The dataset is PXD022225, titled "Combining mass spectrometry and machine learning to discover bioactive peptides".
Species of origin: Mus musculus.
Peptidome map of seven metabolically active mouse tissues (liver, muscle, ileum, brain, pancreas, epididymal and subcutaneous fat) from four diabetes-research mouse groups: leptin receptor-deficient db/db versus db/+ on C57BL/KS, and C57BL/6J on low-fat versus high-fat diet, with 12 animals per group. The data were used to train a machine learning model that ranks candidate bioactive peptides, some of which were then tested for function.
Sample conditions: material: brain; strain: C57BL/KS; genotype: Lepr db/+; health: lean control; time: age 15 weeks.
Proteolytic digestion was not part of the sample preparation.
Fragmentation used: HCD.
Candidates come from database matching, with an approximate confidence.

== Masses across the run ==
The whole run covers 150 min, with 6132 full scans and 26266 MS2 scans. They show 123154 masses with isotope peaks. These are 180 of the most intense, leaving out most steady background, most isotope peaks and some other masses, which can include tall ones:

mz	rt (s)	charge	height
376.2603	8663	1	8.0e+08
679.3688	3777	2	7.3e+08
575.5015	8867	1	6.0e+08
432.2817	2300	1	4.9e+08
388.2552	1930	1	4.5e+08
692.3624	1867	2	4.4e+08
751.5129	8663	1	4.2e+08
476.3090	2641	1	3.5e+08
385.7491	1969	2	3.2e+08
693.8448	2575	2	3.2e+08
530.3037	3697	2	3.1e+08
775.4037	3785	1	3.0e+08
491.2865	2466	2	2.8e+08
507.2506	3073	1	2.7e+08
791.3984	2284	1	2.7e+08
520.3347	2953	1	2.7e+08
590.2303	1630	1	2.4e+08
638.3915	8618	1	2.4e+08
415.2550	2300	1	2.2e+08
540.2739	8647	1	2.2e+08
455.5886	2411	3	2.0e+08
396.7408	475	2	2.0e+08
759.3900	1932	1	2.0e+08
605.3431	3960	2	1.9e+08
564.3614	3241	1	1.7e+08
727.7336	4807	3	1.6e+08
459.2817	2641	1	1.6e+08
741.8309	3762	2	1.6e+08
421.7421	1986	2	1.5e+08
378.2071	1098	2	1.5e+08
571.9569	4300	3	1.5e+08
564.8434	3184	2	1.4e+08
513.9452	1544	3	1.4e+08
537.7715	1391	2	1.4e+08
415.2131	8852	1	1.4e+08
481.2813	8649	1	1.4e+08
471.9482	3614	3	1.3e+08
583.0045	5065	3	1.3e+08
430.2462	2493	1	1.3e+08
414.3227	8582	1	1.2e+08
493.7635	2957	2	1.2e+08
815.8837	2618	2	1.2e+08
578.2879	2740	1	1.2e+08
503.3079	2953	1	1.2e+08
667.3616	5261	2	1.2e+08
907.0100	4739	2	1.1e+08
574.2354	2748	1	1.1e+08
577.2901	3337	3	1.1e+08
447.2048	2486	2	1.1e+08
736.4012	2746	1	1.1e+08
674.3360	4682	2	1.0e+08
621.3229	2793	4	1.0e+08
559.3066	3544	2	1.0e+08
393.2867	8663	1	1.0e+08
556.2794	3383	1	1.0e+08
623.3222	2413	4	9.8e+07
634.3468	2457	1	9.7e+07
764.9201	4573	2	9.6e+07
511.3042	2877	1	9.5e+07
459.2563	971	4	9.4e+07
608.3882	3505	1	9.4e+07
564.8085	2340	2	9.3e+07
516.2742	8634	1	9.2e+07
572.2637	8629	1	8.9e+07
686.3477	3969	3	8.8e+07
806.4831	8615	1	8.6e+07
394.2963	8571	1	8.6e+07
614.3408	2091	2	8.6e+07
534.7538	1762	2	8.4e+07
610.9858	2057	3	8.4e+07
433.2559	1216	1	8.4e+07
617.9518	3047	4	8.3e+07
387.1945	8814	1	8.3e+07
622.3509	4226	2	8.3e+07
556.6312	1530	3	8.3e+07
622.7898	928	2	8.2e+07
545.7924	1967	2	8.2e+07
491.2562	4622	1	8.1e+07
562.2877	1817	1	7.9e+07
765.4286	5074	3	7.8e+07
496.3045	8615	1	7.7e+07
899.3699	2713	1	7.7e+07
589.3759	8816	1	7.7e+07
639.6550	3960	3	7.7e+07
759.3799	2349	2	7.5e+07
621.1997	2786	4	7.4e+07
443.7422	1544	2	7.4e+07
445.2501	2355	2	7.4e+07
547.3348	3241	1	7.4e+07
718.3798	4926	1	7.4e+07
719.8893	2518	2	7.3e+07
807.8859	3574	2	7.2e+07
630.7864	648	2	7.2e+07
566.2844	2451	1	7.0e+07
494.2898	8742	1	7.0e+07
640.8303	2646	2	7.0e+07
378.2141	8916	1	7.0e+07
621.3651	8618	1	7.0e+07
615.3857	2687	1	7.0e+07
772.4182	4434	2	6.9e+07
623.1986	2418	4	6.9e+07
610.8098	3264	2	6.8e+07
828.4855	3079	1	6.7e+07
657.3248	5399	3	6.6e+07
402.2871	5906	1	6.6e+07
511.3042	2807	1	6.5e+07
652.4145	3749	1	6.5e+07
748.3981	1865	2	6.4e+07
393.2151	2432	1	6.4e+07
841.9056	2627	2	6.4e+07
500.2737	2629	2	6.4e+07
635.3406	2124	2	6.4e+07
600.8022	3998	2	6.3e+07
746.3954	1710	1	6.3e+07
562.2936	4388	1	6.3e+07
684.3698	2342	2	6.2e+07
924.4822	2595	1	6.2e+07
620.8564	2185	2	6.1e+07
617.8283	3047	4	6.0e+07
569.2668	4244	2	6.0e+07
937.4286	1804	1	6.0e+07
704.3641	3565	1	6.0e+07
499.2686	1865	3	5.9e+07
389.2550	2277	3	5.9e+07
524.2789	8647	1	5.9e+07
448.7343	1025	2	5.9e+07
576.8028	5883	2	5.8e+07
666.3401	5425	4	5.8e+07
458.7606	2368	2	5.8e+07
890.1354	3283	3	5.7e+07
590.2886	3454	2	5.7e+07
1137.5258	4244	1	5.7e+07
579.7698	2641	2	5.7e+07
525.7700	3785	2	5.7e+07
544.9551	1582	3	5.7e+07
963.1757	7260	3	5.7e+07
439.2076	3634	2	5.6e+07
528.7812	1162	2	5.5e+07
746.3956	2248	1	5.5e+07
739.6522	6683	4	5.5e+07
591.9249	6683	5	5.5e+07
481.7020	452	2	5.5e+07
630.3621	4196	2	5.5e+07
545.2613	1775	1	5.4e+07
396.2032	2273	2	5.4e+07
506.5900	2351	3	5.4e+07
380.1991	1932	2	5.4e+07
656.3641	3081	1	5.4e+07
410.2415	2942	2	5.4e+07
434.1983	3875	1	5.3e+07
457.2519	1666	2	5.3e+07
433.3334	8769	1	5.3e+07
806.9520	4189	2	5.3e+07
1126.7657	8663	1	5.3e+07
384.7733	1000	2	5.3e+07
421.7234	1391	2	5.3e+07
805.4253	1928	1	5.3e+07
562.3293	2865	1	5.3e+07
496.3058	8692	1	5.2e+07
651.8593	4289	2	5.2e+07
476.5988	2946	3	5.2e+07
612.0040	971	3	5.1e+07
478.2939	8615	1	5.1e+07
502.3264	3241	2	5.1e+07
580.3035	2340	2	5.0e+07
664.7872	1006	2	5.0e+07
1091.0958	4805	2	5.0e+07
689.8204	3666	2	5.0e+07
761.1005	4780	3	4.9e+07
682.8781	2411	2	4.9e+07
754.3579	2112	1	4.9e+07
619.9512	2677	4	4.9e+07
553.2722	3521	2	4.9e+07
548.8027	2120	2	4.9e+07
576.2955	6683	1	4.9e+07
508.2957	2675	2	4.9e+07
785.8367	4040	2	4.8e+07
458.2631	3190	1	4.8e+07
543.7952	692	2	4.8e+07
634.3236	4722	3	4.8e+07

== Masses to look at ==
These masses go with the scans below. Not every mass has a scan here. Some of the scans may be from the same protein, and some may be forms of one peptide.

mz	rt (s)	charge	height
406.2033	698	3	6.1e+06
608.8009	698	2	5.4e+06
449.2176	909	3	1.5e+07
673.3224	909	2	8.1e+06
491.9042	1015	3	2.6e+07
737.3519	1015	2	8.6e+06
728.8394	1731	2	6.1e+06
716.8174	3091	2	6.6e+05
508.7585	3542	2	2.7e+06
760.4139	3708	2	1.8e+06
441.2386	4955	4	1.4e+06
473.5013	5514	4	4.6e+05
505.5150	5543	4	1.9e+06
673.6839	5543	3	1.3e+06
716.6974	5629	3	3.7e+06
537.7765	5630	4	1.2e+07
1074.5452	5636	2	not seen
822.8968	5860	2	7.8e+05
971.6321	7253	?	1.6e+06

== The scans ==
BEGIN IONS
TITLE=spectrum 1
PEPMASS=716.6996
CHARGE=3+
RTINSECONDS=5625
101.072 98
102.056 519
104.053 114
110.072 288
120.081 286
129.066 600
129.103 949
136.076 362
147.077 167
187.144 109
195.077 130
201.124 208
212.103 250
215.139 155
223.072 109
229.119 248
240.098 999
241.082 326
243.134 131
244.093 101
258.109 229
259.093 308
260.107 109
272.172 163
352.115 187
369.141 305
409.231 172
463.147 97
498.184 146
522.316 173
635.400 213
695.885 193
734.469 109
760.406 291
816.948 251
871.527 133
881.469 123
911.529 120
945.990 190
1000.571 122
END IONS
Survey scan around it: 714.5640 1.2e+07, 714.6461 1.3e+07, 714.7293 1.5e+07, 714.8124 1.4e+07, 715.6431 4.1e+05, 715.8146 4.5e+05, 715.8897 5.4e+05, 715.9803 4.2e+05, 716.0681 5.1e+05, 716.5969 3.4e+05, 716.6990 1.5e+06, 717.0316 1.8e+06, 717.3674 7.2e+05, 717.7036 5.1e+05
Candidate: EQEELENYIEHVLLHRP
Probability: 0.99
Lower-ranked matches: n/a
Peaks accounted for:
101.072  immonium Q
102.056  a1
110.072  immonium H
136.076  immonium Y
215.139  int(EL-CO)
240.098  b2-H2O
241.082  b2-NH3
243.134  int(EL)
244.093  int(EN)
258.109  b2
259.093  int(EE)
272.172  y2
369.141  b3-H2O
409.231  y3
498.184  b4-H2O
522.316  y4
635.400  y5
695.885  y11++
734.469  y6
760.406  y12++
816.948  y13++
871.527  y7
881.469  y14++
945.990  y15++
1000.571  y8

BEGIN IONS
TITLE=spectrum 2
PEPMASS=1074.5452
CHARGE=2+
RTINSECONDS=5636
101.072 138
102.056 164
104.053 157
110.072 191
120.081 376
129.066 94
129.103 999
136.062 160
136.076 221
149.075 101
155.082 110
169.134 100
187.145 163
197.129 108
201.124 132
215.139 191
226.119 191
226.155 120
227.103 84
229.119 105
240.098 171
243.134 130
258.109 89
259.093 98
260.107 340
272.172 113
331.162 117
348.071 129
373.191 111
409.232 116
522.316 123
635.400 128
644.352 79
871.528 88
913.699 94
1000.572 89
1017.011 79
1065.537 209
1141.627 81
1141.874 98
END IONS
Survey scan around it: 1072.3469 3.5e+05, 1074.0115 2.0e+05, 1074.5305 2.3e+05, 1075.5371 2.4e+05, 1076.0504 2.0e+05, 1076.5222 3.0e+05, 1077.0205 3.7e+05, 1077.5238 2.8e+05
The same neutral mass as scan 1, in a different charge state and at about the same time. The peaks in common include scan 1's b2, y2, y3, y4, y5, y7 and y8.
Candidate: EQEELENYIEHVLLHRP
Probability: 0.99
Lower-ranked matches: n/a
Peaks accounted for:
101.072  immonium Q
102.056  a1
110.072  immonium H
136.076  immonium Y
240.098  b2-H2O
258.109  b2
272.172  y2
409.232  y3
522.316  y4
635.400  y5
871.528  y7
1000.572  y8
1017.011  b16++
1065.537  precursor-H2O++

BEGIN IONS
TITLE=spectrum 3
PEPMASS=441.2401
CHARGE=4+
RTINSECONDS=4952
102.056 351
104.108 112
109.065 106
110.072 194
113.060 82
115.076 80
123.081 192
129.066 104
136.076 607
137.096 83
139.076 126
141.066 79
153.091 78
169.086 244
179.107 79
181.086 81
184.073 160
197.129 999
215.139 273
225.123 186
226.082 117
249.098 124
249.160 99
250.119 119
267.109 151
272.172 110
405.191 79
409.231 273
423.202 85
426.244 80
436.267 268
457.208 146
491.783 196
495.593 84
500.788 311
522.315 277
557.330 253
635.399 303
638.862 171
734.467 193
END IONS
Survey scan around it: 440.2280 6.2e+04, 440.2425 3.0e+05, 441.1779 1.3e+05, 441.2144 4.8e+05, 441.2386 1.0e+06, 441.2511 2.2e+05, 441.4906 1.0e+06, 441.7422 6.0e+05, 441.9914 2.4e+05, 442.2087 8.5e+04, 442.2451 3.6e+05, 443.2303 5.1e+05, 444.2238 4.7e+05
Against scan 2, this peptide measures about 386.14 Da lighter. Recurring here: that scan's y2, y3, y4 and y5.
Candidate: ELENYIEHVLLHRP
Probability: 0.99
Lower-ranked matches: n/a
Peaks accounted for:
102.056  a1
110.072  immonium H
136.076  immonium Y
215.139  a2
225.123  b2-H2O
249.098  int(EH-H2O)
267.109  int(EH)
272.172  y2
409.231  y3
426.244  y10+++
436.267  y7++
491.783  y8-H2O++
500.788  y8++
522.315  y4
557.330  y9++
635.399  y5
638.862  y10++
734.467  y6

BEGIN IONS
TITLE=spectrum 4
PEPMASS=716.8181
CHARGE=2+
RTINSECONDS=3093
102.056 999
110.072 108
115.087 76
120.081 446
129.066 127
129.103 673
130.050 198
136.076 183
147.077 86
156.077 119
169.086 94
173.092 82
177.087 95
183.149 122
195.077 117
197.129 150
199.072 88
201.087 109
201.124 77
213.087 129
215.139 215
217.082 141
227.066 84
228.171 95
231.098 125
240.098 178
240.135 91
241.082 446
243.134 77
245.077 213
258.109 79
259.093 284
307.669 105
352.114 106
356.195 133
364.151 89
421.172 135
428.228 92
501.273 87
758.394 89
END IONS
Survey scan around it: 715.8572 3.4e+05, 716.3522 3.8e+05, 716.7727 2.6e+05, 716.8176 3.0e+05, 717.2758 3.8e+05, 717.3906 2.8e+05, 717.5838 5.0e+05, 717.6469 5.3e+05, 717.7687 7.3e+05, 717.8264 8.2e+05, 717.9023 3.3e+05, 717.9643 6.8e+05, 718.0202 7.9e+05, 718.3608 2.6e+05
Candidate: EQEELENYIEH
Probability: 0.60
Lower-ranked matches: n/a
Peaks accounted for:
102.056  a1
110.072  immonium H
136.076  immonium Y
156.077  y1
240.098  b2-H2O
241.082  b2-NH3
258.109  b2

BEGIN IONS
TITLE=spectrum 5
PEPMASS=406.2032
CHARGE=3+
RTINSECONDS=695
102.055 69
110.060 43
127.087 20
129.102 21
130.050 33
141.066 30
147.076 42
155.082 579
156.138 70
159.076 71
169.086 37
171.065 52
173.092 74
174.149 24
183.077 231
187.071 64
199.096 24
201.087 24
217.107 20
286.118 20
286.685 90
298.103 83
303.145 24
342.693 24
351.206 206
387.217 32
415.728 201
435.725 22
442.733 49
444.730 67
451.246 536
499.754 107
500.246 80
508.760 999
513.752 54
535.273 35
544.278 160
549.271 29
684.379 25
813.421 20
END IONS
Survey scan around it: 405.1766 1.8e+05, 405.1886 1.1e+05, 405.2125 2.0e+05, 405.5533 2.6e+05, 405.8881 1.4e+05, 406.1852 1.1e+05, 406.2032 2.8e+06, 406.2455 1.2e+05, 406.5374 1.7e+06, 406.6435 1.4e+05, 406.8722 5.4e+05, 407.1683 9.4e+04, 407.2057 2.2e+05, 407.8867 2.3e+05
Candidate: EADAEERRLQ
Probability: 0.99
Lower-ranked matches: n/a
Peaks accounted for:
102.055  a1
130.050  y1-NH3
147.076  y1
159.076  int(AD-CO)
173.092  a2
183.077  b2-H2O
187.071  int(AD)
201.087  b2
286.685  y4++
298.103  b3-H2O
342.693  y5-NH3++
351.206  y5++
415.728  y6++
442.733  y7-NH3++
451.246  y7++
499.754  y8-H2O++
500.246  y8-NH3++
508.760  y8++
535.273  y9-H2O++
544.278  y9++
684.379  y5-NH3
813.421  y6-NH3

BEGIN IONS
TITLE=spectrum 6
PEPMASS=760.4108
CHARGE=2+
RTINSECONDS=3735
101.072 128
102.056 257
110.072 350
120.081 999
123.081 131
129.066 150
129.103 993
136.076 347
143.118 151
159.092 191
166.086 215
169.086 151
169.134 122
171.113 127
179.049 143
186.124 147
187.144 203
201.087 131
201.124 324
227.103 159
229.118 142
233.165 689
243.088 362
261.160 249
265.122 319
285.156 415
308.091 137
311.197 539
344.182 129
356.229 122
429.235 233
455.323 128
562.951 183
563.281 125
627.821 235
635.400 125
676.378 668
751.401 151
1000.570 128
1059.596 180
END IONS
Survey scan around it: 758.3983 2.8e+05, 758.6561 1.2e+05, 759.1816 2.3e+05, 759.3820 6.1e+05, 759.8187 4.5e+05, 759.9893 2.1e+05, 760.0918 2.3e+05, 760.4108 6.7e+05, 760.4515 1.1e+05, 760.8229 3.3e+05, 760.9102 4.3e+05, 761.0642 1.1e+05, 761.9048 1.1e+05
Candidate: ENYIEHVLLHRP
Probability: 0.60
Lower-ranked matches: n/a
Peaks accounted for:
102.056  a1
110.072  immonium H
136.076  immonium Y
635.400  y5
751.401  precursor-H2O++
1000.570  y8

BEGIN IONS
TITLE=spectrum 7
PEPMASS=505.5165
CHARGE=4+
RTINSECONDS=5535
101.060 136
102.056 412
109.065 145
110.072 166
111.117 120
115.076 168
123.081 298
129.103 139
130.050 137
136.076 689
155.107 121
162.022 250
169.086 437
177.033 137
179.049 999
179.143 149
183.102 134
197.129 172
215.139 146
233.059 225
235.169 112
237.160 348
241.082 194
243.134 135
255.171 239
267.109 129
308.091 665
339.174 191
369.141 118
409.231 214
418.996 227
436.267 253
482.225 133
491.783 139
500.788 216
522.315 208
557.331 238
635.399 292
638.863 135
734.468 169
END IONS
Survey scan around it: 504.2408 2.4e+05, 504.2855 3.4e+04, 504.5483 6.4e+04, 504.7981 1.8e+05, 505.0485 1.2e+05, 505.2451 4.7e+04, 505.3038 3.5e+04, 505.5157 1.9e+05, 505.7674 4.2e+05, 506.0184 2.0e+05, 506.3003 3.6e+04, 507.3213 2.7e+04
Relative to scan 2, the neutral mass is about 129.04 Da lighter. The peaks in common include that scan's y3, y4 and y5.
Candidate: QEELENYIEHVLLHRP
Probability: 0.99
Lower-ranked matches: n/a
Peaks accounted for:
102.056  immonium E
110.072  immonium H
136.076  immonium Y
241.082  b2-NH3
369.141  b3-H2O
409.231  y3
436.267  y7++
482.225  b4-H2O
491.783  y8-H2O++
500.788  y8++
522.315  y4
557.331  y9++
635.399  y5
638.863  y10++
734.468  y6

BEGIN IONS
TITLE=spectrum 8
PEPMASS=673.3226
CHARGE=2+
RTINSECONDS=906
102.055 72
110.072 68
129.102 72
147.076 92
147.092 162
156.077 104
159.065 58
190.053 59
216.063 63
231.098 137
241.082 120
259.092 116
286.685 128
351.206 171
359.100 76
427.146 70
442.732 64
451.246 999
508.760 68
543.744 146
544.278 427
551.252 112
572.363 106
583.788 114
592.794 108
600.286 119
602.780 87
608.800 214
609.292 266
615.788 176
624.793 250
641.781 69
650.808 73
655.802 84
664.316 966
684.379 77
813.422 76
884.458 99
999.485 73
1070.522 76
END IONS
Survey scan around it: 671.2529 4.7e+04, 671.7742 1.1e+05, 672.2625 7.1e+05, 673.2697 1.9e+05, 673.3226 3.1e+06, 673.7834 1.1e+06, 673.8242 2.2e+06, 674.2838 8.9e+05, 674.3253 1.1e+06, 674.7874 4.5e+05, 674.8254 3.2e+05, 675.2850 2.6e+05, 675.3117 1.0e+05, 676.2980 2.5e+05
Against scan 5, the neutral mass is about 129.04 Da heavier. Recurring here: that scan's y1, y5++, y7++, y8++ and y9++.
Candidate: EEADAEERRLQ
Probability: 0.99
Lower-ranked matches: n/a
Peaks accounted for:
102.055  a1
147.076  y1
231.098  a2
241.082  b2-H2O
259.092  b2
351.206  y5++
427.146  b4-H2O
442.732  y7-NH3++
451.246  y7++
508.760  y8++
543.744  b9++
544.278  y9++
572.363  y4
600.286  b10++
608.800  y10++
664.316  precursor-H2O++
684.379  y5-NH3
813.422  y6-NH3
884.458  y7-NH3
999.485  y8-NH3
1070.522  y9-NH3

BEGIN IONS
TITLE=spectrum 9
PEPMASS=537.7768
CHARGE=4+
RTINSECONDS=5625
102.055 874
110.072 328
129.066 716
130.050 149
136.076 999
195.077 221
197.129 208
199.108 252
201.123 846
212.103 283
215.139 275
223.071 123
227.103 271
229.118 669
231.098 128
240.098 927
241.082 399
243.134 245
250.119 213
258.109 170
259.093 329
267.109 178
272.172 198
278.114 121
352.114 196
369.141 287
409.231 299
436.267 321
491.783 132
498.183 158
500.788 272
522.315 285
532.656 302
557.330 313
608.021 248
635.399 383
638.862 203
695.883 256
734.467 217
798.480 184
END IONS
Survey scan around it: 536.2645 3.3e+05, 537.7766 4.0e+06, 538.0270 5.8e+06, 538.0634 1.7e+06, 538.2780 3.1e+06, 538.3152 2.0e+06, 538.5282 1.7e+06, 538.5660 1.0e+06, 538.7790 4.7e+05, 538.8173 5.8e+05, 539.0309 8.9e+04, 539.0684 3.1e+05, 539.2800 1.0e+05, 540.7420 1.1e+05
The same neutral mass as scan 1, at another charge and at about the same time. Recurring here: that scan's b2, y2, y3, y4, y5, y6 and y11++.
Candidate: EQEELENYIEHVLLHRP
Probability: 0.99
Lower-ranked matches: n/a
Peaks accounted for:
102.055  a1
110.072  immonium H
136.076  immonium Y
215.139  int(EL-CO)
231.098  int(EE-CO)
240.098  b2-H2O
241.082  b2-NH3
243.134  int(EL)
250.119  int(NY-CO)
258.109  b2
259.093  int(EE)
267.109  int(EH)
272.172  y2
278.114  int(NY)
369.141  b3-H2O
409.231  y3
436.267  y7++
491.783  y8-H2O++
498.183  b4-H2O
500.788  y8++
522.315  y4
557.330  y9++
635.399  y5
638.862  y10++
695.883  y11++
734.467  y6

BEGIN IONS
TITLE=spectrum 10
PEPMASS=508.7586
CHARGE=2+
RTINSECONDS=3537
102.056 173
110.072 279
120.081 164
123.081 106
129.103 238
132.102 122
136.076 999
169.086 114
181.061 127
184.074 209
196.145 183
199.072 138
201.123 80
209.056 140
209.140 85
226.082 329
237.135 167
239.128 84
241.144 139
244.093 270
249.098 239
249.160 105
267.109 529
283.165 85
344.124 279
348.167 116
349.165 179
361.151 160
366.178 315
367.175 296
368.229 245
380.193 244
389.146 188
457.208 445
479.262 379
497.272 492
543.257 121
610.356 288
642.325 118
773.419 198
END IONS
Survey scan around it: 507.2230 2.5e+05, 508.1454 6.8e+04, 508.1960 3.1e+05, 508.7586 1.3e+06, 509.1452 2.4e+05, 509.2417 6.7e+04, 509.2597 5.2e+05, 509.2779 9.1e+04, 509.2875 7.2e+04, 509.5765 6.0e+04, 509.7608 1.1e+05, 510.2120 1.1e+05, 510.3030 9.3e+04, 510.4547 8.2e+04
Candidate: ENYIEHVL
Probability: 0.99
Lower-ranked matches: n/a
Peaks accounted for:
102.056  a1
110.072  immonium H
132.102  y1
136.076  immonium Y
209.140  int(HV-CO)
226.082  b2-H2O
237.135  int(HV)
244.093  b2
249.098  int(EH-H2O)
267.109  int(EH)
348.167  int(EHV-H2O)
366.178  int(EHV)
368.229  y3
380.193  int(IEH)
389.146  b3-H2O
479.262  y4-H2O
497.272  y4
543.257  int(YIEH)
610.356  y5
773.419  y6

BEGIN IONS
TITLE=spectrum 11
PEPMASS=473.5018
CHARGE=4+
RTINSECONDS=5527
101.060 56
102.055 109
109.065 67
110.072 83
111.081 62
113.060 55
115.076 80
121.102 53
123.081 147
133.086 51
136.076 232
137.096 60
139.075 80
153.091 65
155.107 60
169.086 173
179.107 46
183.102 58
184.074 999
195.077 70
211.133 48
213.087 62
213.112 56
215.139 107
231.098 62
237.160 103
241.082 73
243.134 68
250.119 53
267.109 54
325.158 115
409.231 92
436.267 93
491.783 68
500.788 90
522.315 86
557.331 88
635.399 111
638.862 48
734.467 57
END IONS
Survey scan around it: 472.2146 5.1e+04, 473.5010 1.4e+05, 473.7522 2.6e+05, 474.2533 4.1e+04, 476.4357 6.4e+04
Relative to scan 7, this peptide measures about 128.06 Da lighter. Recurring here: scan 7's y3, y4, y5, y6, y7++, y8++, y9++ and y10++.
Candidate: EELENYIEHVLLHRP
Probability: 0.99
Lower-ranked matches: n/a
Peaks accounted for:
102.055  a1
110.072  immonium H
136.076  immonium Y
231.098  a2
241.082  b2-H2O
409.231  y3
436.267  y7++
491.783  y8-H2O++
500.788  y8++
522.315  y4
557.331  y9++
635.399  y5
638.862  y10++
734.467  y6

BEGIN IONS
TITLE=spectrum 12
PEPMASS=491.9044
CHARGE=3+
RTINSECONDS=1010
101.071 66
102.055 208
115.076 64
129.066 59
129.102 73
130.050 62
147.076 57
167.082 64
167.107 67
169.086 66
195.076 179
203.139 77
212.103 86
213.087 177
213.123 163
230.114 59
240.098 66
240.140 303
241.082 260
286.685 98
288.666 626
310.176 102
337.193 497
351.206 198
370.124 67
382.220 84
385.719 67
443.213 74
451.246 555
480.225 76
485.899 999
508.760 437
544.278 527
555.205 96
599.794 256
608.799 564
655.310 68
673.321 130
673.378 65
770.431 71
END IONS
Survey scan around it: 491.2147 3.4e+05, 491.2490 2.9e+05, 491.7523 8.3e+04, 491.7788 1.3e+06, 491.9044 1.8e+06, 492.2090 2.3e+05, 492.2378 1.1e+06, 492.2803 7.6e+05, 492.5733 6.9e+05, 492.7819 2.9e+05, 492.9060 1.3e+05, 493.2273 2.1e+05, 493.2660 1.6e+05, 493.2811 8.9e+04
Against scan 8, the neutral mass is about 128.06 Da heavier. Shared peaks include scan 8's y1, y5++, y7++, y8++, y9++ and y10++.
Candidate: QEEADAEERRLQ
Probability: 0.99
Lower-ranked matches: n/a
Peaks accounted for:
101.071  a1
102.055  immonium E
129.066  y1-H2O
130.050  y1-NH3
147.076  y1
230.114  a2
240.098  b2-H2O
241.082  b2-NH3
286.685  y4++
351.206  y5++
370.124  b3-NH3
451.246  y7++
485.899  precursor-H2O+++
508.760  y8++
544.278  y9++
555.205  b5-H2O
599.794  y10-H2O++
608.799  y10++
655.310  b11-H2O++
673.321  y11++

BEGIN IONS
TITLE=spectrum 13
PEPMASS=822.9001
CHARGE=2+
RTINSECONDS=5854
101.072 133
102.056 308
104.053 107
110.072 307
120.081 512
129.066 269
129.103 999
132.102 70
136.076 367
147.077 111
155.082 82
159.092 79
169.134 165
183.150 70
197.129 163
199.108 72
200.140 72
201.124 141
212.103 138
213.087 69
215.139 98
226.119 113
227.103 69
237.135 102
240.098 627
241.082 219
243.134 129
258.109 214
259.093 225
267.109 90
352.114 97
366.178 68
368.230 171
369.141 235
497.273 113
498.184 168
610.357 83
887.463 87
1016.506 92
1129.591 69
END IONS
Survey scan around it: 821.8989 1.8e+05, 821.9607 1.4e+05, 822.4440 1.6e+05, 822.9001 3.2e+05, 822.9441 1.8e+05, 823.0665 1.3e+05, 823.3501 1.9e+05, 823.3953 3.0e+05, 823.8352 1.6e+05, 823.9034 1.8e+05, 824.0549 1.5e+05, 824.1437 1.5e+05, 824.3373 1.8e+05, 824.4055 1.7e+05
Against scan 2, this peptide measures about 503.29 Da lighter. The peaks in common include scan 2's b2. Shifted by that mass: that scan's y7 to 368.230 (y3 here), y8 to 497.273 (y4 here).
Candidate: EQEELENYIEHVL
Probability: 0.90
Lower-ranked matches: n/a
Peaks accounted for:
101.072  immonium Q
102.056  a1
110.072  immonium H
132.102  y1
136.076  immonium Y
215.139  int(EL-CO)
237.135  int(HV)
240.098  b2-H2O
241.082  b2-NH3
243.134  int(EL)
258.109  b2
259.093  int(EE)
267.109  int(EH)
366.178  int(EHV)
368.230  y3
369.141  b3-H2O
497.273  y4
498.184  b4-H2O
610.357  y5
887.463  y7
1016.506  y8
1129.591  y9

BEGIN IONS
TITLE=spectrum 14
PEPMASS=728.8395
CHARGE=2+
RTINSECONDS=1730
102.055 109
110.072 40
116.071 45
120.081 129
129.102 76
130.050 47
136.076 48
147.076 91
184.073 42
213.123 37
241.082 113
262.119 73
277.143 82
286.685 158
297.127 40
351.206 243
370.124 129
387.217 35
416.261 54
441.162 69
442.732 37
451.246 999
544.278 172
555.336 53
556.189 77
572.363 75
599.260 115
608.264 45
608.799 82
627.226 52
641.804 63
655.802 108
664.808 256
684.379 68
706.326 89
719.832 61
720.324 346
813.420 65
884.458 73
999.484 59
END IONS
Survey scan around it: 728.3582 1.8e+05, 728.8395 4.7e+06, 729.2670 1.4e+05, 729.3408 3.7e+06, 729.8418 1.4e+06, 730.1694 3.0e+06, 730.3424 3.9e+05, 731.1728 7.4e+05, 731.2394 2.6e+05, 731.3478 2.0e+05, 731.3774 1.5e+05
Relative to scan 12, the neutral mass is about 17.03 Da lighter. The peaks in common include that scan's y1, y7++, y9++ and y10++.
Candidate: [Gln->pyro-Glu]-QEEADAEERRLQ
Probability: 0.99
Lower-ranked matches: n/a
Peaks accounted for:
102.055  immonium E
130.050  y1-NH3
147.076  y1
241.082  b2
370.124  b3
416.261  y3
441.162  b4
442.732  y7-NH3++
451.246  y7++
544.278  y9++
555.336  y4-NH3
556.189  b5
572.363  y4
599.260  b10++
608.799  y10++
627.226  b6
655.802  b11++
664.808  y11-NH3++
684.379  y5-NH3
719.832  precursor-H2O++
720.324  precursor-NH3++
813.420  y6-NH3
884.458  y7-NH3
999.484  y8-NH3

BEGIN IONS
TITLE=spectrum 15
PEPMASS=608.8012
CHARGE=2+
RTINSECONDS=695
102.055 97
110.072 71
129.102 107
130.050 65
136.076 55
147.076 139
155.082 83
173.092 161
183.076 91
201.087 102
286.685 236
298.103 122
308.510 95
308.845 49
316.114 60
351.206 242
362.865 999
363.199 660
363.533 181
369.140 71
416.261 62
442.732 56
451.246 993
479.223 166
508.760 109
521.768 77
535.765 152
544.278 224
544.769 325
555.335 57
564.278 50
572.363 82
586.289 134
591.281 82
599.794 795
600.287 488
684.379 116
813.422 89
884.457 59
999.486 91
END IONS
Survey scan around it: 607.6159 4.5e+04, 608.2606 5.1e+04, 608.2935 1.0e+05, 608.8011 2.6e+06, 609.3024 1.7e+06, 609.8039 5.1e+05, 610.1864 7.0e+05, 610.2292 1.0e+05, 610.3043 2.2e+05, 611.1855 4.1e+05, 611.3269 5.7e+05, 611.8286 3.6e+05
Same neutral mass as scan 5, at another charge and at about the same time. The peaks in common include that scan's b2, y1, y5++, y7++, y8++ and y9++.
Candidate: EADAEERRLQ
Probability: 0.99
Lower-ranked matches: n/a
Peaks accounted for:
102.055  a1
130.050  y1-NH3
147.076  y1
173.092  a2
183.076  b2-H2O
201.087  b2
298.103  b3-H2O
316.114  b3
351.206  y5++
369.140  b4-H2O
416.261  y3
442.732  y7-NH3++
451.246  y7++
479.223  b8++
508.760  y8++
535.765  b9++
544.278  y9++
555.335  y4-NH3
572.363  y4
599.794  precursor-H2O++
600.287  precursor-NH3++
684.379  y5-NH3
813.422  y6-NH3
884.457  y7-NH3
999.486  y8-NH3

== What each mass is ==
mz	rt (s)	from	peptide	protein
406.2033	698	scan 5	EADAEERRLQ	Vgf
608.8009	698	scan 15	EADAEERRLQ	Vgf
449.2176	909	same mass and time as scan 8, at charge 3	EEADAEERRLQ	Vgf
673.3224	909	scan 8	EEADAEERRLQ	Vgf
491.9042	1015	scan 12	QEEADAEERRLQ	Vgf
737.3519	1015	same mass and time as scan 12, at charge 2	QEEADAEERRLQ	Vgf
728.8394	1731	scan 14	[Gln->pyro-Glu]-QEEADAEERRLQ	Vgf
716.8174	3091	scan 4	EQEELENYIEH (uncertain)	Vgf, if the peptide is right
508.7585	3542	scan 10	ENYIEHVL	Vgf
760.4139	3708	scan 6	ENYIEHVLLHRP (uncertain)	Vgf, if the peptide is right
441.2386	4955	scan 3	ELENYIEHVLLHRP	Vgf
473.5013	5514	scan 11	EELENYIEHVLLHRP	Vgf
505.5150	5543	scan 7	QEELENYIEHVLLHRP	Vgf
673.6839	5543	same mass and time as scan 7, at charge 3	QEELENYIEHVLLHRP	Vgf
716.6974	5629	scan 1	EQEELENYIEHVLLHRP	Vgf
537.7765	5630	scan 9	EQEELENYIEHVLLHRP	Vgf
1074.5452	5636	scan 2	EQEELENYIEHVLLHRP	Vgf
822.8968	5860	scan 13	EQEELENYIEHVL	Vgf
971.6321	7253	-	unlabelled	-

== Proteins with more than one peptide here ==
- Scans 1, 2, 3, 5, 7, 8, 9, 10, 11, 12, 13, 14 and 15: 9 peptides of Neurosecretory protein VGF (Vgf, Q0VGU4). These scans cover residues 589-617 of its 617 residues. Scans 4 and 6 may belong here too.